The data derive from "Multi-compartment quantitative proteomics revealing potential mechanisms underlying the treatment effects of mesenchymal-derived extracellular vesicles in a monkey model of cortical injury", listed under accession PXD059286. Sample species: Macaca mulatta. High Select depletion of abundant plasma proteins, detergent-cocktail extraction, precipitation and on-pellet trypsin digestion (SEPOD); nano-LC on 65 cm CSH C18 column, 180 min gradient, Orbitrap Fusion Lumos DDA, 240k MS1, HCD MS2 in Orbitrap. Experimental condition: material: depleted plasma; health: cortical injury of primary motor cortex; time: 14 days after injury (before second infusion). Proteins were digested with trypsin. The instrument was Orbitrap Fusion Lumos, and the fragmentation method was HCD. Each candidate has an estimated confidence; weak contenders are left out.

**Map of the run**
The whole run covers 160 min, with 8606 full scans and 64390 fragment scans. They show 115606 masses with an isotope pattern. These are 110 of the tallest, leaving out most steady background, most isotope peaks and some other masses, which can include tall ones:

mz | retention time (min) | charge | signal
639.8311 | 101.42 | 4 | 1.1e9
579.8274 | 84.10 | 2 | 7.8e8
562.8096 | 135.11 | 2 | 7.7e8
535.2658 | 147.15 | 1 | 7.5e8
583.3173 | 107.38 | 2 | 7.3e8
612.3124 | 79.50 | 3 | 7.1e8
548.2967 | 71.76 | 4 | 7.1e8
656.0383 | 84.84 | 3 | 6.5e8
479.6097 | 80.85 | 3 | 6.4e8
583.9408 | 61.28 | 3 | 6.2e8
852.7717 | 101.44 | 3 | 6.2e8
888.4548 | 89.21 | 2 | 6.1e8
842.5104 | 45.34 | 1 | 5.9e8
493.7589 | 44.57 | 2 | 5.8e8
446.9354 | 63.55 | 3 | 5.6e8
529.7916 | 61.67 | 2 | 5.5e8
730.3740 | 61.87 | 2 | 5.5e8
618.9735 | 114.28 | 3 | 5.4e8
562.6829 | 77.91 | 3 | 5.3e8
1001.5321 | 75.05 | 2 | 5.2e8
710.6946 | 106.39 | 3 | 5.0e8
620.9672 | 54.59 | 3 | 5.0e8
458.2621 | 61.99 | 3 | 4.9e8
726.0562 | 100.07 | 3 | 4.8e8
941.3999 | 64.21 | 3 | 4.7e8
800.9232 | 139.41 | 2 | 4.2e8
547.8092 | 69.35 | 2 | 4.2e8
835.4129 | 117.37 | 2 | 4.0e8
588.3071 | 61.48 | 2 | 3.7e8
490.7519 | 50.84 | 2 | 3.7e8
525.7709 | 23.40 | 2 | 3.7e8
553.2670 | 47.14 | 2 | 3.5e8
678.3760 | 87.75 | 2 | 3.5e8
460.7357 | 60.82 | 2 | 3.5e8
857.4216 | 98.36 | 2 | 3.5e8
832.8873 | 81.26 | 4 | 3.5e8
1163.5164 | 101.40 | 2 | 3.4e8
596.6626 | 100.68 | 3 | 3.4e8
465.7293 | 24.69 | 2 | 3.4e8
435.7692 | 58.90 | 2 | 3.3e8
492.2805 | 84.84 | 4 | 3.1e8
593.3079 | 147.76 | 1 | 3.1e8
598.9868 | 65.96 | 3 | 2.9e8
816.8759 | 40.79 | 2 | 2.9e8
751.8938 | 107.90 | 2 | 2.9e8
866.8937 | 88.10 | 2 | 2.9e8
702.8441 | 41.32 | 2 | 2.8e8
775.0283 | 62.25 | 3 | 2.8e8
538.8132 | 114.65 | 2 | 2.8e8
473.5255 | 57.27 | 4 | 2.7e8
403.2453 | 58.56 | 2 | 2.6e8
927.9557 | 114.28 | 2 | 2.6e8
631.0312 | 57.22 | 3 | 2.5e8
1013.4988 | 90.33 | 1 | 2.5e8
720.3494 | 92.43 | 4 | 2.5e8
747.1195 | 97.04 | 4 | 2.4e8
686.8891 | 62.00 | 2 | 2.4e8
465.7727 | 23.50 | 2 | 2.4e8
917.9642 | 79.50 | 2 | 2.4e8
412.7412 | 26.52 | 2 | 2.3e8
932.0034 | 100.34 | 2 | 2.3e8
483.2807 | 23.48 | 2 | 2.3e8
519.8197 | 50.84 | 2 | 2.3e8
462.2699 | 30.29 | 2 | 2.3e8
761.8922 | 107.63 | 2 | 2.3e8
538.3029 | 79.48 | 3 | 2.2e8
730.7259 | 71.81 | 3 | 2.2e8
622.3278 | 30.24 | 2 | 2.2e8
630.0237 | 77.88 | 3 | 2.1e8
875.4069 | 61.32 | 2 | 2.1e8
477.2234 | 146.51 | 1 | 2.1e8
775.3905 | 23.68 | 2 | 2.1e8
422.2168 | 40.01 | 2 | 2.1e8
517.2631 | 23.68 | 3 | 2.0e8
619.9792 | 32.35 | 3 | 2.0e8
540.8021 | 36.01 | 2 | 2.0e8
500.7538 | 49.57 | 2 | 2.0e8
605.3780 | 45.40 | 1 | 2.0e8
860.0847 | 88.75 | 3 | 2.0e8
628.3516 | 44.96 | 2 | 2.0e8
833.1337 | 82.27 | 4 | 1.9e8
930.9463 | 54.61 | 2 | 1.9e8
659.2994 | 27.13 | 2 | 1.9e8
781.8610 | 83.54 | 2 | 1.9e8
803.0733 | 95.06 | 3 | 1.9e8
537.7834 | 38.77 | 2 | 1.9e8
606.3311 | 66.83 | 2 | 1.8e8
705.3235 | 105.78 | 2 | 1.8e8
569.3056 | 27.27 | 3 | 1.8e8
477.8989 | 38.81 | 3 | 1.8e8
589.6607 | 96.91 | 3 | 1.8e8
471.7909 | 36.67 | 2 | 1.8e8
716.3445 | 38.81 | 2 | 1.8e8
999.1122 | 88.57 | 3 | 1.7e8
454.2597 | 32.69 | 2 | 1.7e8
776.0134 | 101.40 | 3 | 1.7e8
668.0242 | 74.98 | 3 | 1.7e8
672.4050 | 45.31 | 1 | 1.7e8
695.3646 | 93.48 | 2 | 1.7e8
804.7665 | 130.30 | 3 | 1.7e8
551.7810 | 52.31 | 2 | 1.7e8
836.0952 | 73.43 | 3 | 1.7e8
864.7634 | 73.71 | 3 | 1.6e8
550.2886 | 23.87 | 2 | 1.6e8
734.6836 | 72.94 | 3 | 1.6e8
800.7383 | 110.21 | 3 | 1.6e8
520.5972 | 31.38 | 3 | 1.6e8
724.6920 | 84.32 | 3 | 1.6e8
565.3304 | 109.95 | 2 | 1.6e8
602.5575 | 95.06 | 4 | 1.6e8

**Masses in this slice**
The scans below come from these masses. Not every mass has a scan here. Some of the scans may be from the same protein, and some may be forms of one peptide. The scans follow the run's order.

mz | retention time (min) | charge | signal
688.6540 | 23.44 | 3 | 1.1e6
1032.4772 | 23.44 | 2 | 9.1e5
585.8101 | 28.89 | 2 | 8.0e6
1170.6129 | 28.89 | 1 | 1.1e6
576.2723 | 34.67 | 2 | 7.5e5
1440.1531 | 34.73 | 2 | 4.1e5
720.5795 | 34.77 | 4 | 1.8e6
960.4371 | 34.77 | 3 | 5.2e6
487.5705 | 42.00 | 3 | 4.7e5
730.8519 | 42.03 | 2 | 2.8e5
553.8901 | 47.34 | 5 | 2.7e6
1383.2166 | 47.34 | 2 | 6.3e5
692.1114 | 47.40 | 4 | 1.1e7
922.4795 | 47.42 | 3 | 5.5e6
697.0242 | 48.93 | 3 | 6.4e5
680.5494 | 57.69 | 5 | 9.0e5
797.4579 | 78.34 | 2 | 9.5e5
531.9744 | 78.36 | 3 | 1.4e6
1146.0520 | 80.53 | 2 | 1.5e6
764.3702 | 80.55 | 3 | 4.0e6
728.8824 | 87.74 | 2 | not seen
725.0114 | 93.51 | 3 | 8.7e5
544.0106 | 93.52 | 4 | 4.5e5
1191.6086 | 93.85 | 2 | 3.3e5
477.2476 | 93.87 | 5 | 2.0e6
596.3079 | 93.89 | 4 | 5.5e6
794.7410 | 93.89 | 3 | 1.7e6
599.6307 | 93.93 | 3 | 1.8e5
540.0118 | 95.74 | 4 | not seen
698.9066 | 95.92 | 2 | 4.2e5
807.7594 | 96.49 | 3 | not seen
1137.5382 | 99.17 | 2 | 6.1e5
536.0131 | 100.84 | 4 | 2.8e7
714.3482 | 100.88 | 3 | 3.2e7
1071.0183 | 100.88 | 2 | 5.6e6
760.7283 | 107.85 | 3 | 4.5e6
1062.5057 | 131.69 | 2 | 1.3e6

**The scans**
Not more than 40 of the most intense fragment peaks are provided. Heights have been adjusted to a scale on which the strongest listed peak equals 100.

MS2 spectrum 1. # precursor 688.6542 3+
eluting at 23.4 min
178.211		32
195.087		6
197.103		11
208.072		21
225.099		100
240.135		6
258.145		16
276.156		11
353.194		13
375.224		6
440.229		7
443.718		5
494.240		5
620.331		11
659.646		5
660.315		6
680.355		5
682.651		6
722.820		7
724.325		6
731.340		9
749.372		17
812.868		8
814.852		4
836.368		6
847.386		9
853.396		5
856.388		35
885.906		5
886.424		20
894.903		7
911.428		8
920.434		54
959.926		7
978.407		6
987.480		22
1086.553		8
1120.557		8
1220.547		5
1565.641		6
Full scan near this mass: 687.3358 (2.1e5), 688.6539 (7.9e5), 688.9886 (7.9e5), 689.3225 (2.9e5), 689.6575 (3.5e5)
Fragment matches:
276.156: y2 +EK
375.224: y3 +V
620.331: y6 +GST
749.372: y7 +E
886.424: y8 +H
443.718: y8²⁺
987.480: y9 +T
494.240: y9²⁺
1086.553: y10 +V
731.340: y13²⁺ +SC[+57.0215]Q
812.868: y14²⁺ +Y
856.388: y15²⁺ +S
920.434: y16²⁺ +K
659.646: y17³⁺ +H
225.099: b2 +SH
353.194: b3 +K
440.229: b4 +S
978.407: b8
722.820: b12²⁺
894.903: b16²⁺
258.145: y2-H2O
847.386: y15-H2O²⁺
911.428: y16-H2O²⁺
836.368: b15-H2O²⁺
885.906: b16-H2O²⁺
197.103: a2
682.651: prec-H2O³⁺
Match: SHKSYSC[+57.0215]QVTHEGSTVEK, near certain

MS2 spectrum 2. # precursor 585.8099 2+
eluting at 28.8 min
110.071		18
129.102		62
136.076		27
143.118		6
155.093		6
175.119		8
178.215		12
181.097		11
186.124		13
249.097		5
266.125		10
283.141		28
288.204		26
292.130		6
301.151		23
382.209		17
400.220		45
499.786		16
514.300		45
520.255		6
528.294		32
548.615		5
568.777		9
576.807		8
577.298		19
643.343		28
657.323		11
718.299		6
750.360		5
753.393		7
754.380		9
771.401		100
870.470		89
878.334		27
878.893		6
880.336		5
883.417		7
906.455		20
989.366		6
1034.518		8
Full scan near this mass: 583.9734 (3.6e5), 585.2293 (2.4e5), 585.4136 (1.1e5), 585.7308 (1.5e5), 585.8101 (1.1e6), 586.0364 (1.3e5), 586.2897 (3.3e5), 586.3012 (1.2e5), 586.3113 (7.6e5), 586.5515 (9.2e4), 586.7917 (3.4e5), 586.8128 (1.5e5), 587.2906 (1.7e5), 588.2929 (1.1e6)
Fragment matches:
175.119: y1 +R
288.204: y2 +L
514.300: y4 +PE
643.343: y5 +E
771.401: y6 +Q
870.470: y7 +V
499.786: y8²⁺ +K
528.294: y9²⁺ +G
301.151: b3 +DGK
400.220: b4 +V
657.323: b6 +QE
754.380: b7 +P
883.417: b8 +E
753.393: y6-H2O
283.141: b3-H2O
382.209: b4-H2O
576.807: prec-H2O²⁺
577.298: prec-NH3²⁺
186.124: internal GK
Match: DGKVQEPELR, near certain

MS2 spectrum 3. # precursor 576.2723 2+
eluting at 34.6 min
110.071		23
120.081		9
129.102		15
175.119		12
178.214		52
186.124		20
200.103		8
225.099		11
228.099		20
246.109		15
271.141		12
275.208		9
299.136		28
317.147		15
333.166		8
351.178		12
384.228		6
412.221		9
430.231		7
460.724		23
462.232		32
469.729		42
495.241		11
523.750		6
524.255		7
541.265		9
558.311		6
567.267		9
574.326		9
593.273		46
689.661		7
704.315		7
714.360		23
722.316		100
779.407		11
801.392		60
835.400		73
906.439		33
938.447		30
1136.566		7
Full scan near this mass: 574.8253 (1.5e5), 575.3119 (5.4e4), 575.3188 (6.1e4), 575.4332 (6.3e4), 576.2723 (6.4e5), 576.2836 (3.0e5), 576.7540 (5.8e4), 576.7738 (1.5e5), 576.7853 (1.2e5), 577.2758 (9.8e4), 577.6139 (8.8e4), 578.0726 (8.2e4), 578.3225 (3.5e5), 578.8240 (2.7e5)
Fragment matches:
175.119: y1 +R
462.232: y4 +GTE
593.273: y5 +M
722.316: y6 +E
835.400: y7 +L
906.439: y8 +A
246.109: b3 +SGT
317.147: b4 +A
430.231: b5 +L
495.241: y9-H2O²⁺
523.750: y10-H2O²⁺
228.099: b3-H2O
299.136: b4-H2O
412.221: b5-H2O
541.265: b6-H2O
567.267: prec-H2O²⁺
524.255: y10-H2O²⁺ iso1
Match: SGTALEMGTER, near certain

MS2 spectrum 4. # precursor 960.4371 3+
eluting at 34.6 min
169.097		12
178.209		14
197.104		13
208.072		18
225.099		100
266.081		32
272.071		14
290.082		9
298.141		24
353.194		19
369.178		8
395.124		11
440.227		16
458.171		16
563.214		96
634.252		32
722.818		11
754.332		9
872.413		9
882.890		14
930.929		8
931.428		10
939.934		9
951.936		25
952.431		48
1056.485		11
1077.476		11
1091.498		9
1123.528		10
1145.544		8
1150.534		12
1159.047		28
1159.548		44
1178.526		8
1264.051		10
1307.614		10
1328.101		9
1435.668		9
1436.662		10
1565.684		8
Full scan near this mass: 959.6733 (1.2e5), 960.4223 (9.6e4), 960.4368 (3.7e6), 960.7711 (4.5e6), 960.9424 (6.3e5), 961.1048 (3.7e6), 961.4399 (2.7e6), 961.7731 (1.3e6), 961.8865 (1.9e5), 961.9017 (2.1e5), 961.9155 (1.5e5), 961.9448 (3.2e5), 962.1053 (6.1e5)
Compared with scan 1, this peptide measures about 815.35 Da heavier. The peaks in common include scan 1's b2, b3, b4 and b12²⁺. Shifted by that mass, divided by the ion's charge: that scan's y2 to 1091.498 (y10 here), y6 to 1435.668 (y14 here), y15²⁺ to 1264.051 (y23²⁺ here), y16²⁺ to 1328.101 (y24²⁺ here), y17³⁺ to 931.428 (y25³⁺ here).
Fragment matches:
266.081: y2 +C[+57.0215]S
395.124: y3 +E
563.214: y5 +PA
634.252: y6 +A
1091.498: y10
1435.668: y14
1264.051: y23²⁺
1328.101: y24²⁺ +K
931.428: y25³⁺ +H
225.099: b2 +SH
353.194: b3 +K
440.227: b4 +S
1077.476: b9
1178.526: b10 +T
722.818: b12²⁺ +HE
1123.528: b20²⁺
1159.047: b21²⁺ +A
1307.614: b24²⁺ +PAE
1150.534: b21-NH3²⁺
197.104: a2
169.097: internal AP
272.071: internal EC[+57.0215]-H2O
290.082: internal EC[+57.0215]
298.141: internal PAE
369.178: internal APAE
458.171: internal PAEC[+57.0215]
1159.548: b21²⁺ iso1
1436.662: y14 iso1
Match: SHKSYSC[+57.0215]QVTHEGSTVEKTVAPAEC[+57.0215]S, very likely

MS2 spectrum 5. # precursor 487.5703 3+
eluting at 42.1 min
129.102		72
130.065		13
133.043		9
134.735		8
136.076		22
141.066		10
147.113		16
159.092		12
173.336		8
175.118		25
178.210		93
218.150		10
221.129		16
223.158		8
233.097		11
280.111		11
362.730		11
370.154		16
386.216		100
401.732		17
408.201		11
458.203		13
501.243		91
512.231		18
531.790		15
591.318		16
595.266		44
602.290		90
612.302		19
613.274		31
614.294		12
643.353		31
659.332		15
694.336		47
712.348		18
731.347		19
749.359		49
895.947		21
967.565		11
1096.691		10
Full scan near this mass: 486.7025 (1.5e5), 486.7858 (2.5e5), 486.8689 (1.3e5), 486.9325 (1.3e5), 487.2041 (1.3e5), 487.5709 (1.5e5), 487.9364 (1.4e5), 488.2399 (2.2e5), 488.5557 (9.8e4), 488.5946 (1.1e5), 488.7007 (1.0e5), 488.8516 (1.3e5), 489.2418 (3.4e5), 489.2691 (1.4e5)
Fragment matches:
175.118: y1 +R
386.216: y4 +GGP
501.243: y5 +D
602.290: y6 +T
749.359: y7 +F
233.097: b2 +TM
370.154: b3 +H
512.231: b5 +AA
613.274: b6 +T
712.348: b7 +V
595.266: b12²⁺
731.347: y7-H2O
694.336: b7-H2O
Match: TMHAATVFTDGGPR, near certain

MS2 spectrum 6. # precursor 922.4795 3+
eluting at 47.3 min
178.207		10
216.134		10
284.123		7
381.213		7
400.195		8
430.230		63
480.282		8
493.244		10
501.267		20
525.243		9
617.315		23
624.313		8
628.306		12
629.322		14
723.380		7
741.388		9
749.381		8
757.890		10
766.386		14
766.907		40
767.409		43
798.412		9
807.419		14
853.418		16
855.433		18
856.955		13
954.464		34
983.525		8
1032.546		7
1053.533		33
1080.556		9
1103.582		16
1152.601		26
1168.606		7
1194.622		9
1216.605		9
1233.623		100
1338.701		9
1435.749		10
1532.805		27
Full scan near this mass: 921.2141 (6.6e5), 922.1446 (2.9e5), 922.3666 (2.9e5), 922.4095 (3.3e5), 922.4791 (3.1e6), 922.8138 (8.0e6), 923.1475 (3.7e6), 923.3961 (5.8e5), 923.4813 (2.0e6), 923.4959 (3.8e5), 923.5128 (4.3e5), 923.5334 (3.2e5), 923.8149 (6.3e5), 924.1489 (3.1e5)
Fragment matches:
430.230: y4
501.267: y5 +A
629.322: y6 +Q
766.386: y7 +H
853.418: y8 +S
954.464: y9 +T
1053.533: y10 +V
1152.601: y11 +V
1338.701: y13 +SV
1435.749: y14 +P
1532.805: y15 +P
766.907: y15²⁺
1080.556: y20²⁺
493.244: b4
1233.623: b10
617.315: b10²⁺
757.890: b13²⁺ +PPS
807.419: b14²⁺ +V
856.955: b15²⁺ +V
1168.606: b21²⁺
1216.605: b10-NH3
798.412: b14-H2O²⁺
216.134: internal SK
284.123: internal PGE
381.213: internal PPSV
400.195: internal DRQ
480.282: internal PPSVV
767.409: y15²⁺ iso1
Match: YSKNILDRQDPPSVVVTSHQAPGEK, near certain

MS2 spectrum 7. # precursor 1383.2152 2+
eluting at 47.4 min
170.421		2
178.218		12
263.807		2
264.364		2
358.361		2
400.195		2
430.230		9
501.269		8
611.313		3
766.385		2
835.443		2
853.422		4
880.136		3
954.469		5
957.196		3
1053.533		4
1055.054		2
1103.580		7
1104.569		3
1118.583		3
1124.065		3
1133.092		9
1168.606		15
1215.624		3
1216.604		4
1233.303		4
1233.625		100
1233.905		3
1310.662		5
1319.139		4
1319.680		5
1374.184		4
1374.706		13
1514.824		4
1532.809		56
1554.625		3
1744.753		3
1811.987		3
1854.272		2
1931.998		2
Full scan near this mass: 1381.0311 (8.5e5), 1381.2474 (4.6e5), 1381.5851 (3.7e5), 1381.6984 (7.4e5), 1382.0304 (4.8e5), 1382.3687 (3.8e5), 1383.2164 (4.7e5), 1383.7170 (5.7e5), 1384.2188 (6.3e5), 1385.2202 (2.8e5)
Same neutral mass as scan 6, at another charge and at about the same time. Shared peaks include scan 6's b21²⁺, y4, y5, y7, y8, y9, y10 and y15.
Fragment matches:
430.230: y4
501.269: y5 +A
766.385: y7 +HQ
853.422: y8 +S
954.469: y9 +T
1053.533: y10 +V
1532.809: y15
1931.998: y18 +RQD
1233.625: b10
1133.092: b20²⁺
1168.606: b21²⁺ +A
611.313: y6-H2O
1215.624: b10-H2O
1216.604: b10-NH3
1374.706: prec-NH3²⁺
400.195: internal DRQ
Match: YSKNILDRQDPPSVVVTSHQAPGEK, very likely

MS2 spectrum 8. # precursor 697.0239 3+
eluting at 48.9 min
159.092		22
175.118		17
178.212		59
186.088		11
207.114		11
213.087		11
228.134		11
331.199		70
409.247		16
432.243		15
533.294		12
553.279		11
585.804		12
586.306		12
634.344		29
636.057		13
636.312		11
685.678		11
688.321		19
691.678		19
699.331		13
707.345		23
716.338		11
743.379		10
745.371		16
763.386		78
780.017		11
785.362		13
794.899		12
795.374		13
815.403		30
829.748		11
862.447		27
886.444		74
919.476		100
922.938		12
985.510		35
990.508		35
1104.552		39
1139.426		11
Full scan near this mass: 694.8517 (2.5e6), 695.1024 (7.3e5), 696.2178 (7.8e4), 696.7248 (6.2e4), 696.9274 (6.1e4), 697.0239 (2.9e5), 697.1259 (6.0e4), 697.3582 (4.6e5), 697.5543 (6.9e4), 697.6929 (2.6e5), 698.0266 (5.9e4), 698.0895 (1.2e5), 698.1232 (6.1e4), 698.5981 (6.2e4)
Fragment matches:
331.199: y3 +PSK
432.243: y4 +T
533.294: y5 +T
634.344: y6 +T
763.386: y7 +E
862.447: y8 +V
919.476: y9 +G
990.508: y10 +A
1104.552: y11 +N
815.403: b8
886.444: b9 +A
985.510: b10 +V
585.804: b12²⁺ +NA
745.371: y7-H2O
186.088: internal NA
228.134: internal AGV
159.092: imm. W
586.306: b12²⁺ iso1
Match: VAWKADGSAVNAGVETTTPSK, near certain

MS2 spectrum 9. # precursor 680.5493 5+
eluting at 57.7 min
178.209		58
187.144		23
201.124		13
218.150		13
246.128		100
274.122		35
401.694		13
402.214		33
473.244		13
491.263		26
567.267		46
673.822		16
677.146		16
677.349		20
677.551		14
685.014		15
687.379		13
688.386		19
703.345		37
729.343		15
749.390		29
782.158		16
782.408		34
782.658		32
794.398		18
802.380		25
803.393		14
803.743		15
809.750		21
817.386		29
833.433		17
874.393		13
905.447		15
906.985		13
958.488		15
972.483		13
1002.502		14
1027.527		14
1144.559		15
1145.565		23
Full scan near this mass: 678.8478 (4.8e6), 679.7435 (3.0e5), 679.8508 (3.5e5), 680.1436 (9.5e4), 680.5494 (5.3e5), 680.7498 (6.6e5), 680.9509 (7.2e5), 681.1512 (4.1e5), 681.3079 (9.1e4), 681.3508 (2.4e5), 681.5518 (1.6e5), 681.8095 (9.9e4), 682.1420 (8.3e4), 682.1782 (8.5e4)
Fragment matches: no assignments
Match: no confident match

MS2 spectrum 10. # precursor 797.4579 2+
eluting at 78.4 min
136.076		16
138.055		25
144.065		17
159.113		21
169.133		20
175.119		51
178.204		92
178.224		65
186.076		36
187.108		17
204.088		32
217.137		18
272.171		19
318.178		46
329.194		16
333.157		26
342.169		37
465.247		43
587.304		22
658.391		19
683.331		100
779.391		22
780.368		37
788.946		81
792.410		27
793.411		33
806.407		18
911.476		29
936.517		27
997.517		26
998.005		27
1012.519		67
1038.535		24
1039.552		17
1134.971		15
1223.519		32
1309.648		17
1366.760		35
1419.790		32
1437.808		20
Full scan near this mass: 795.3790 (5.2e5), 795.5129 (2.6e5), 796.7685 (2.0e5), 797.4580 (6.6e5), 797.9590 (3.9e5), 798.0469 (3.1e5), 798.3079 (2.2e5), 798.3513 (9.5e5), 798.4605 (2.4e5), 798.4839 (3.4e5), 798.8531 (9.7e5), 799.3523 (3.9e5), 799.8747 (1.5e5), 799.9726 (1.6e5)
Fragment matches:
175.119: y1 +R
658.391: y5
1366.760: y13
1437.808: y14 +A
936.517: b10
1419.790: b14
788.946: prec-NH3²⁺
Match: RAPLAGAGLELQLER, very likely

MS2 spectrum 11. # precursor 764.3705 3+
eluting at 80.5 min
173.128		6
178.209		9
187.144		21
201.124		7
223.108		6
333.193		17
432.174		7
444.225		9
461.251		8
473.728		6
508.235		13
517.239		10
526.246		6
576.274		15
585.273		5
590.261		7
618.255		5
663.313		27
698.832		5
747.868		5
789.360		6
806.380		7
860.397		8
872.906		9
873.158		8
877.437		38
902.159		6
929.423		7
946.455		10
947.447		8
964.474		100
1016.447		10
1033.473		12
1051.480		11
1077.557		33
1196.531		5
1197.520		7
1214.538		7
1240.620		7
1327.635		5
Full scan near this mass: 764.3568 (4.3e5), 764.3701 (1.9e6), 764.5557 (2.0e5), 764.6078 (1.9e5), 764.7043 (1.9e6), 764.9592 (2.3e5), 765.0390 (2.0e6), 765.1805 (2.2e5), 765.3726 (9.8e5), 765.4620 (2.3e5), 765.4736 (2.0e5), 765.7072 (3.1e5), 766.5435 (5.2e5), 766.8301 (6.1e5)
Fragment matches:
333.193: y2 +WK
461.251: y3 +Q
576.274: y4 +D
663.313: y5 +S
877.437: y7 +LT
964.474: y8 +S
1077.557: y9 +L
1240.620: y10 +Y
806.380: b7
1051.480: b10 +ASS
526.246: b10²⁺
1214.538: b11 +Y
1327.635: b12 +L
444.225: y3-NH3
947.447: y8-NH3
789.360: b7-NH3
860.397: b8-NH3
473.728: b9-H2O²⁺
1033.473: b10-H2O
517.239: b10-H2O²⁺
1196.531: b11-H2O
1197.520: b11-NH3
698.832: b13-H2O²⁺
173.128: internal LS-CO
201.124: internal LS
432.174: internal TSDQ
Match: QSNNKYAASSYLSLTSDQWK, very likely

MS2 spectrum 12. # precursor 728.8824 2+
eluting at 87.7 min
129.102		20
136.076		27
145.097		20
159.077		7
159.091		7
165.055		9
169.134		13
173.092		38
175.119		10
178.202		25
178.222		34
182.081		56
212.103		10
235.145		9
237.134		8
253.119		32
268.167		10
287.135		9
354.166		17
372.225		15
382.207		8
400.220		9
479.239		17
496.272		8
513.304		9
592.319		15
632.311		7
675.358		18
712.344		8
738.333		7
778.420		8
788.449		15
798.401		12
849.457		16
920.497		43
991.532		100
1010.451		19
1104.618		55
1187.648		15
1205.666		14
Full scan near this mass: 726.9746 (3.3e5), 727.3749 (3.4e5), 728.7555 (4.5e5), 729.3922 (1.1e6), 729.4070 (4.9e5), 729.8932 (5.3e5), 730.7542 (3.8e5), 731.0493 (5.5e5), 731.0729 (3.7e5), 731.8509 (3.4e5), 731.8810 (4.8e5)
Fragment matches: no assignments
Match: none found

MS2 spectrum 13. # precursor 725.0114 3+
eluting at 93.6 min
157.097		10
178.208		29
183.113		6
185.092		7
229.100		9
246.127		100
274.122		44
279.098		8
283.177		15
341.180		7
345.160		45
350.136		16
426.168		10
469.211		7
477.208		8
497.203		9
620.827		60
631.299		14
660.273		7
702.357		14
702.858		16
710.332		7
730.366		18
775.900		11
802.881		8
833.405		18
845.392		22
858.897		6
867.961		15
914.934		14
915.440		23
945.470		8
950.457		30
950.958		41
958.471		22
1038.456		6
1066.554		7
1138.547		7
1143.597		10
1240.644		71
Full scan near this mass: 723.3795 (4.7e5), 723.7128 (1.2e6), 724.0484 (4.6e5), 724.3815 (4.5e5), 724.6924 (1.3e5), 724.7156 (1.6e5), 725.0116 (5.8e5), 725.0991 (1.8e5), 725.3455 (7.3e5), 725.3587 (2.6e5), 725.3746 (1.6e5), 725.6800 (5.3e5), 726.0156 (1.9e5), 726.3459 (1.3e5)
Fragment matches:
631.299: y4
730.366: y5 +V
845.392: y6 +D
958.471: y7 +I
1143.597: y9 +GK
1240.644: y10 +P
620.827: y10²⁺
702.357: y11²⁺ +Y
775.900: y12²⁺ +F
833.405: y13²⁺ +D
914.934: y14²⁺ +Y
950.457: y15²⁺ +A
274.122: b2 +C[+57.0215]L
345.160: b3 +A
477.208: y3-NH3
246.127: a2
279.098: internal YD
283.177: internal PGK
350.136: internal AYD
426.168: internal YDF
497.203: internal AYDF
702.858: y11²⁺ iso1
915.440: y14²⁺ iso1
950.958: y15²⁺ iso1
Match: C[+57.0215]LAYDFYPGKIDVHW[+31.9898]TR, very likely

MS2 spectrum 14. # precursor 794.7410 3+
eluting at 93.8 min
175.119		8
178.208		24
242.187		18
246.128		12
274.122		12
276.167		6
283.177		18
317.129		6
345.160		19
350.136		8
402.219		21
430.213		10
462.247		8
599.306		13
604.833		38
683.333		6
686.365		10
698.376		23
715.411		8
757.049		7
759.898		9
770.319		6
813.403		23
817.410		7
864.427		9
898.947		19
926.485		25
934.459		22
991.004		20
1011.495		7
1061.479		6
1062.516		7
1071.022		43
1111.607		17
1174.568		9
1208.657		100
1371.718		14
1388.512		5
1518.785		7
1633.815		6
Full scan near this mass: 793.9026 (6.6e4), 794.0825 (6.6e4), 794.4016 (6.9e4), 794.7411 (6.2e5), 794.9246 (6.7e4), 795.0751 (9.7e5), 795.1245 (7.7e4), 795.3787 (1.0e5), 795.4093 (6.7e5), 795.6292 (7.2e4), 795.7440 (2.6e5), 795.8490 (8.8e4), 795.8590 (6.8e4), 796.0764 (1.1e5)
Fragment matches:
175.119: y1 +R
276.167: y2 +T
462.247: y3 +W
599.306: y4 +H
698.376: y5 +V
813.403: y6 +D
926.485: y7 +I
1111.607: y9 +GK
1208.657: y10 +P
604.833: y10²⁺
1371.718: y11 +Y
686.365: y11²⁺
1518.785: y12 +F
759.898: y12²⁺
1633.815: y13 +D
817.410: y13²⁺
898.947: y14²⁺ +Y
934.459: y15²⁺ +A
991.004: y16²⁺ +L
1071.022: y17²⁺ +C[+57.0215]
757.049: y18³⁺ +K
242.187: b2 +LK
402.219: b3 +C[+57.0215]
864.427: b7
1011.495: b8 +F
1174.568: b9 +Y
1062.516: y17-NH3²⁺
246.128: internal C[+57.0215]L-CO
274.122: internal C[+57.0215]L
283.177: internal PGK
345.160: internal C[+57.0215]LA
350.136: internal AYD
Match: LKC[+57.0215]LAYDFYPGKIDVHWTR, near certain

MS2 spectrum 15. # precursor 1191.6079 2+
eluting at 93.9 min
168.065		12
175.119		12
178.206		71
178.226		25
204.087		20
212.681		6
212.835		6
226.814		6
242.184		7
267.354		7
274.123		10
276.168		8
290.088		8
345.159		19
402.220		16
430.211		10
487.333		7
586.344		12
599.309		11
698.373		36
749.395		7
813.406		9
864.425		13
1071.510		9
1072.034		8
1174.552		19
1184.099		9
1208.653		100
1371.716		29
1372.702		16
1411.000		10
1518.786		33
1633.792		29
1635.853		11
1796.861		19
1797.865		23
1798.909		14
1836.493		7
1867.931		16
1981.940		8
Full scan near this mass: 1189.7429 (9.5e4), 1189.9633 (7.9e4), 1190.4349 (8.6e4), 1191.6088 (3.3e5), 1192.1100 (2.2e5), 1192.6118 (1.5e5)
Same neutral mass as scan 14, at another charge and at about the same time. Shared peaks include that scan's y2, y4, y5, y6, y10, y11, y12 and y13.
Fragment matches:
175.119: y1 +R
276.168: y2 +T
599.309: y4 +HW
698.373: y5 +V
813.406: y6 +D
1208.653: y10
1371.716: y11 +Y
1518.786: y12 +F
1633.792: y13 +D
1796.861: y14 +Y
1867.931: y15 +A
242.184: b2 +LK
402.220: b3 +C[+57.0215]
586.344: b5 +LA
749.395: b6 +Y
864.425: b7 +D
1174.552: b9 +FY
274.123: internal C[+57.0215]L
345.159: internal C[+57.0215]LA
1797.865: y14 iso1
Match: LKC[+57.0215]LAYDFYPGKIDVHWTR, near certain

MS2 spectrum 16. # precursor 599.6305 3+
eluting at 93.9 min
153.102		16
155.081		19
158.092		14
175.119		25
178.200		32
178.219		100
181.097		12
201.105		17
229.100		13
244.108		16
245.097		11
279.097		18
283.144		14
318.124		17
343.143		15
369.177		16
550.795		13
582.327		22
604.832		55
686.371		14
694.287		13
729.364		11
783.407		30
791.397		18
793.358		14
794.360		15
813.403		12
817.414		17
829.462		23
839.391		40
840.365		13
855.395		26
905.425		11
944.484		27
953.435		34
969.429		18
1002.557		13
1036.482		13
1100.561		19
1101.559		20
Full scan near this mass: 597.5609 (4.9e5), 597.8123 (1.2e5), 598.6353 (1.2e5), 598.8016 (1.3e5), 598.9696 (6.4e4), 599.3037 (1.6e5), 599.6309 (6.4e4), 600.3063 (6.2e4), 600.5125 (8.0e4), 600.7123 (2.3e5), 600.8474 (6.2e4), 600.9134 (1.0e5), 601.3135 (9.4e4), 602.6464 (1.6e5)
Compared with scan 14, the neutral mass is about 585.33 Da lighter. Shared peaks include that scan's y1, y6, y10²⁺, y11²⁺ and y13²⁺. Shifted by that mass: scan 14's b7 to 279.097 (b2 here).
Fragment matches:
175.119: y1 +R
813.403: y6
604.832: y10²⁺
686.371: y11²⁺ +Y
817.414: y13²⁺ +DF
279.097: b2 +YD
158.092: y1-NH3
Match: YDFYPGKIDVHWTR, very likely

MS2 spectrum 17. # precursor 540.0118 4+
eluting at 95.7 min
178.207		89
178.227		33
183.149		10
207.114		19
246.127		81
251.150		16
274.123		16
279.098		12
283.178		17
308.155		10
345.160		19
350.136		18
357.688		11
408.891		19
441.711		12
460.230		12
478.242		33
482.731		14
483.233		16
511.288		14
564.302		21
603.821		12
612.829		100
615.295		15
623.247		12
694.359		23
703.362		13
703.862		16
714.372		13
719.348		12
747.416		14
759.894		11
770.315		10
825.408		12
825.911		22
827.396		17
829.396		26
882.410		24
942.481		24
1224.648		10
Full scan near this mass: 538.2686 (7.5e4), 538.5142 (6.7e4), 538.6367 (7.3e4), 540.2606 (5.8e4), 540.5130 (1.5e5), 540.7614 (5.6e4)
Relative to scan 13, this peptide measures about 15.99 Da lighter. Shared peaks include that scan's b2 and b3. Shifted by that mass: scan 13's y4 to 615.295, y5 to 714.372, y6 to 829.396, y7 to 942.481, y10 to 1224.648.
Fragment matches:
478.242: y3 +W[+15.9949]TR
615.295: y4 +H
308.155: y4²⁺
714.372: y5 +V
357.688: y5²⁺
829.396: y6 +D
942.481: y7 +I
564.302: y9²⁺ +GK
1224.648: y10 +P
612.829: y10²⁺
408.891: y10³⁺
694.359: y11²⁺ +Y
825.408: y13²⁺ +DF
274.123: b2 +C[+57.0215]L
345.160: b3 +A
623.247: b5 +YD
770.315: b6 +F
460.230: y3-H2O
603.821: y10-H2O²⁺
246.127: a2
279.098: internal YD
283.178: internal PGK
350.136: internal AYD
511.288: internal PGKID
825.911: y13²⁺ iso1
Match: C[+57.0215]LAYDFYPGKIDVHW[+15.9949]TR, likely

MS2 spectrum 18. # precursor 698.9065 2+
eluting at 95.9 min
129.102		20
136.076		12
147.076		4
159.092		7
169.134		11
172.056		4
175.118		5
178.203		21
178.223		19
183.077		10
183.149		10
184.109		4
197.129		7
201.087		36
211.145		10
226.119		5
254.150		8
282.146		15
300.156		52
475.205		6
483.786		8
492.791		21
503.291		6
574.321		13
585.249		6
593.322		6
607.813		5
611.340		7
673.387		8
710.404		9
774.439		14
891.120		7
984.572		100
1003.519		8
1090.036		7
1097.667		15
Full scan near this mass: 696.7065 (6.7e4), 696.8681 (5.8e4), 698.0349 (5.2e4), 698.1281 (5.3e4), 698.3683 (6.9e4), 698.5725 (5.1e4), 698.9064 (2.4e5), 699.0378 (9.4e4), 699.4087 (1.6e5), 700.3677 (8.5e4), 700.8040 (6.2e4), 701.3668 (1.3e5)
Fragment matches:
574.321: y5
673.387: y6 +V
774.439: y7 +T
984.572: y9 +PL
492.791: y9²⁺
1097.667: y10 +L
201.087: b2 +EA
300.156: b3 +V
129.102: y1-H2O
483.786: y9-H2O²⁺
183.077: b2-H2O
282.146: b3-H2O
183.149: internal LP-CO
211.145: internal LP
611.340: internal PLTVAE
Match: EAVLPLTVAEVQK, near certain

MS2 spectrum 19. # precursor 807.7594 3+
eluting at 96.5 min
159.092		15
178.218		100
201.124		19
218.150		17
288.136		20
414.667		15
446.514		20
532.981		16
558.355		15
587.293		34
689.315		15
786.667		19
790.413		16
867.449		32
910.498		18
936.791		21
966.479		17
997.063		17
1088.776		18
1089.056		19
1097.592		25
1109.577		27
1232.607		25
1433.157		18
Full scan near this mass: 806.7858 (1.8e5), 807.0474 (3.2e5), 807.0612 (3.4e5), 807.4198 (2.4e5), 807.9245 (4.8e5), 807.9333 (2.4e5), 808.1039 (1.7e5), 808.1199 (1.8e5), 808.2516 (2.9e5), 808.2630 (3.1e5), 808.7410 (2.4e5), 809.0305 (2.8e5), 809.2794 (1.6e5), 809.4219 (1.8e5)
Fragment matches: no assignments
Match: no confident match

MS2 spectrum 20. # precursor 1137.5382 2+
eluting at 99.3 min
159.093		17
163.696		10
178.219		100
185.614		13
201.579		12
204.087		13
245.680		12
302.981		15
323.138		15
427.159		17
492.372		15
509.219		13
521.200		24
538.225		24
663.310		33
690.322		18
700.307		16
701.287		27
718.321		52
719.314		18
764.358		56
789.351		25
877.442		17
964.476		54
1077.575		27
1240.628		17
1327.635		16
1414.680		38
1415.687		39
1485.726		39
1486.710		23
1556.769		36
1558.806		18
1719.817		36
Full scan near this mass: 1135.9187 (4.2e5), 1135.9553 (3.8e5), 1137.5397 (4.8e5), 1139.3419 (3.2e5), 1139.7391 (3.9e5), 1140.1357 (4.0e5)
Relative to scan 11, the neutral mass is about 17.03 Da lighter. The peaks in common include scan 11's y5, y7, y8, y9 and y10. Shifted by that mass: scan 11's b7 to 789.351.
Fragment matches:
663.310: y5
764.358: y6 +T
877.442: y7 +L
964.476: y8 +S
1077.575: y9 +L
1240.628: y10 +Y
1327.635: y11 +S
1414.680: y12 +S
1485.726: y13 +A
1556.769: y14 +A
1719.817: y15 +Y
427.159: b4
718.321: b6 +KY
789.351: b7 +A
538.225: b5-NH3
700.307: b6-H2O
701.287: b6-NH3
509.219: b10-NH3²⁺
690.322: b13-H2O²⁺
159.093: imm. W
1415.687: y12 iso1
Match: [-17.0265]-QSNNKYAASSYLSLTSDQWK, near certain

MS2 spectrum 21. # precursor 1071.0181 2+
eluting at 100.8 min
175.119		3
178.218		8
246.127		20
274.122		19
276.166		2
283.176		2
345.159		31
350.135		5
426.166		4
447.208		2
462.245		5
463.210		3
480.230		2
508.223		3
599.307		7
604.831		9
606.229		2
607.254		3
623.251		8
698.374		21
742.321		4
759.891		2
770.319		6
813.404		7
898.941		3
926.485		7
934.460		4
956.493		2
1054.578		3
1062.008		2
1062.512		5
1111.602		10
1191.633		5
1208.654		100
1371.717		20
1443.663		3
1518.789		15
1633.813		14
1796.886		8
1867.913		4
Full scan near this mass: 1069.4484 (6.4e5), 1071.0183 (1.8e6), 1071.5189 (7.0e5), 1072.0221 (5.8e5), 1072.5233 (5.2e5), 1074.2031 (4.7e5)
Against scan 13, the neutral mass is about 31.99 Da lighter. Recurring here: that scan's b2 and b3. Moved by the same mass: that scan's y4 to 599.307, y5 to 698.374, y6 to 813.404, y7 to 926.485, y9 to 1111.602.
Fragment matches:
175.119: y1 +R
276.166: y2 +T
462.245: y3 +W
599.307: y4 +H
698.374: y5 +V
813.404: y6 +D
926.485: y7 +I
1054.578: y8 +K
1111.602: y9 +G
1208.654: y10 +P
604.831: y10²⁺
1371.717: y11 +Y
1518.789: y12 +F
759.891: y12²⁺
1633.813: y13 +D
1796.886: y14 +Y
898.941: y14²⁺
1867.913: y15 +A
934.460: y15²⁺
274.122: b2 +C[+57.0215]L
345.159: b3 +A
508.223: b4 +Y
623.251: b5 +D
770.319: b6 +F
1443.663: b12
1191.633: y10-NH3
246.127: a2
480.230: a4
742.321: a6
1062.008: prec-H2O²⁺
1062.512: prec-NH3²⁺
283.176: internal PGK
350.135: internal AYD
426.166: internal YDF
Match: C[+57.0215]LAYDFYPGKIDVHWTR, near certain

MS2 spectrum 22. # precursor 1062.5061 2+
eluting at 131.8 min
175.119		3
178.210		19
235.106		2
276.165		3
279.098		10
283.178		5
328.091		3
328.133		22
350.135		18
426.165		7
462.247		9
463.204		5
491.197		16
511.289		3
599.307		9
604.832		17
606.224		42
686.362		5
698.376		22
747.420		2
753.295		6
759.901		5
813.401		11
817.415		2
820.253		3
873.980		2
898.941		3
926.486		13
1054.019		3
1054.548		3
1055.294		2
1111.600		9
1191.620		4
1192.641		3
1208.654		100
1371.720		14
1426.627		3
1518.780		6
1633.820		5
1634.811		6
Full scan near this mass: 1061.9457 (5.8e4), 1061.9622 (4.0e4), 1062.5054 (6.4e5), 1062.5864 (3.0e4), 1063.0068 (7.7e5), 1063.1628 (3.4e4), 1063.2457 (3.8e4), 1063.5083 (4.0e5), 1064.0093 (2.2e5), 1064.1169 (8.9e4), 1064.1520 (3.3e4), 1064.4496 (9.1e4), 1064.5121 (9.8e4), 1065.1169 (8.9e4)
Relative to scan 21, the neutral mass is about 17.02 Da lighter. The peaks in common include that scan's y9, y10, y10²⁺, y11, y12, y12²⁺, y13 and y14²⁺. Moved by the same mass: scan 21's b3 to 328.133, b4 to 491.197, b5 to 606.224, b6 to 753.295, b12 to 1426.627.
Fragment matches:
175.119: y1 +R
276.165: y2 +T
462.247: y3 +W
599.307: y4 +H
698.376: y5 +V
813.401: y6 +D
926.486: y7 +I
1111.600: y9 +GK
1208.654: y10 +P
604.832: y10²⁺
1371.720: y11 +Y
686.362: y11²⁺
1518.780: y12 +F
759.901: y12²⁺
1633.820: y13 +D
817.415: y13²⁺
898.941: y14²⁺ +Y
328.133: b3 +C[+39.9949]LA
491.197: b4 +Y
606.224: b5 +D
753.295: b6 +F
1426.627: b12
1191.620: y10-NH3
463.204: a4
235.106: internal AY
279.098: internal YD
283.178: internal PGK
350.135: internal AYD
426.165: internal YDF
511.289: internal PGKID
1634.811: y13 iso1
Match: C[+39.9949]LAYDFYPGKIDVHWTR, likely

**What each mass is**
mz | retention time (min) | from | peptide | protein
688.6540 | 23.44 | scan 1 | SHKSYSC[+57.0215]QVTHEGSTVEK | Ig-like domain-containing protein (F7DKI0)
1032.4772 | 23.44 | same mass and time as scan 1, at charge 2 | SHKSYSC[+57.0215]QVTHEGSTVEK | Ig-like domain-containing protein (F7DKI0)
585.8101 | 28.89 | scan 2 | DGKVQEPELR | AZGP1
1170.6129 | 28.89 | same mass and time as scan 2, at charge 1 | DGKVQEPELR | AZGP1
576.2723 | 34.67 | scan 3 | SGTALEMGTER | HEG1
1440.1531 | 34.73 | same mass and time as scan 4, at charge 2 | SHKSYSC[+57.0215]QVTHEGSTVEKTVAPAEC[+57.0215]S | Ig-like domain-containing protein (F7DKI0)
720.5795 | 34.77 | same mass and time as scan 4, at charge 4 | SHKSYSC[+57.0215]QVTHEGSTVEKTVAPAEC[+57.0215]S | Ig-like domain-containing protein (F7DKI0)
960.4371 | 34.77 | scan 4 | SHKSYSC[+57.0215]QVTHEGSTVEKTVAPAEC[+57.0215]S | Ig-like domain-containing protein (F7DKI0)
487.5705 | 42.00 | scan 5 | TMHAATVFTDGGPR | HEG1
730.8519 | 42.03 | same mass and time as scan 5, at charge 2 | TMHAATVFTDGGPR | HEG1
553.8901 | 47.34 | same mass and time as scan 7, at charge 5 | YSKNILDRQDPPSVVVTSHQAPGEK | AZGP1
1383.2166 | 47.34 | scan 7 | YSKNILDRQDPPSVVVTSHQAPGEK | AZGP1
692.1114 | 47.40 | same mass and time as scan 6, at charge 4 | YSKNILDRQDPPSVVVTSHQAPGEK | AZGP1
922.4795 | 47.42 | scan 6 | YSKNILDRQDPPSVVVTSHQAPGEK | AZGP1
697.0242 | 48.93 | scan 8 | VAWKADGSAVNAGVETTTPSK | Ig-like domain-containing protein (F7DKI0)
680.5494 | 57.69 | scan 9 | not assigned | -
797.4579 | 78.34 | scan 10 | RAPLAGAGLELQLER | HEG1
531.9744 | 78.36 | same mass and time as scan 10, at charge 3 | RAPLAGAGLELQLER | HEG1
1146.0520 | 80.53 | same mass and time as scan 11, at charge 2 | QSNNKYAASSYLSLTSDQWK | Ig-like domain-containing protein (F7DKI0)
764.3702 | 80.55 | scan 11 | QSNNKYAASSYLSLTSDQWK | Ig-like domain-containing protein (F7DKI0)
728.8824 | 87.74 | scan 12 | not assigned | -
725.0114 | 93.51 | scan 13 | C[+57.0215]LAYDFYPGKIDVHW[+31.9898]TR | AZGP1
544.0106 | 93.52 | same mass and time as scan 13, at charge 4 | C[+57.0215]LAYDFYPGKIDVHW[+31.9898]TR | AZGP1
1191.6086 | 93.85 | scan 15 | LKC[+57.0215]LAYDFYPGKIDVHWTR | AZGP1
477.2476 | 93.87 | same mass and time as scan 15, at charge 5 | LKC[+57.0215]LAYDFYPGKIDVHWTR | AZGP1
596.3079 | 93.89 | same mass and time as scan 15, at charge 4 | LKC[+57.0215]LAYDFYPGKIDVHWTR | AZGP1
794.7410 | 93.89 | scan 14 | LKC[+57.0215]LAYDFYPGKIDVHWTR | AZGP1
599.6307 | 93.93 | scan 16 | YDFYPGKIDVHWTR | AZGP1
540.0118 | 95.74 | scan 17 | C[+57.0215]LAYDFYPGKIDVHW[+15.9949]TR (uncertain) | AZGP1, if the peptide is right
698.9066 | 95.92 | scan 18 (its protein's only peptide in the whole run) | EAVLPLTVAEVQK | MSLN (rests on one peptide)
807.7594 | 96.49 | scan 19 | not assigned | -
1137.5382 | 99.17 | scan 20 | [-17.0265]-QSNNKYAASSYLSLTSDQWK | Ig-like domain-containing protein (F7DKI0)
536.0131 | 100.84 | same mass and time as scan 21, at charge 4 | C[+57.0215]LAYDFYPGKIDVHWTR | AZGP1
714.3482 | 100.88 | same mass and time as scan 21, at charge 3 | C[+57.0215]LAYDFYPGKIDVHWTR | AZGP1
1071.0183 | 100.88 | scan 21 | C[+57.0215]LAYDFYPGKIDVHWTR | AZGP1
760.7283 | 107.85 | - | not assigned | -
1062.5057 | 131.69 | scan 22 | C[+39.9949]LAYDFYPGKIDVHWTR (uncertain) | AZGP1, if the peptide is right

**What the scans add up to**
- Scans 1, 4, 8, 11 and 20: 4 peptides of Ig-like domain-containing protein (F7DKI0). These scans cover residues 150-216 of its 216 residues.
- Scans 2, 6, 7, 13, 14, 15, 16 and 21: 5 peptides of Zinc-alpha-2-glycoprotein (AZGP1, F6YWS9). These scans cover residues 196-220 and 223-251 of its 322 residues. Scans 17 and 22 may belong here too.
- Scans 3, 5 and 10: 3 peptides of Protein HEG homolog 1 (HEG1, F6RHB7). These scans cover residues 40-54, 226-236 and 326-339 of its 1486 residues.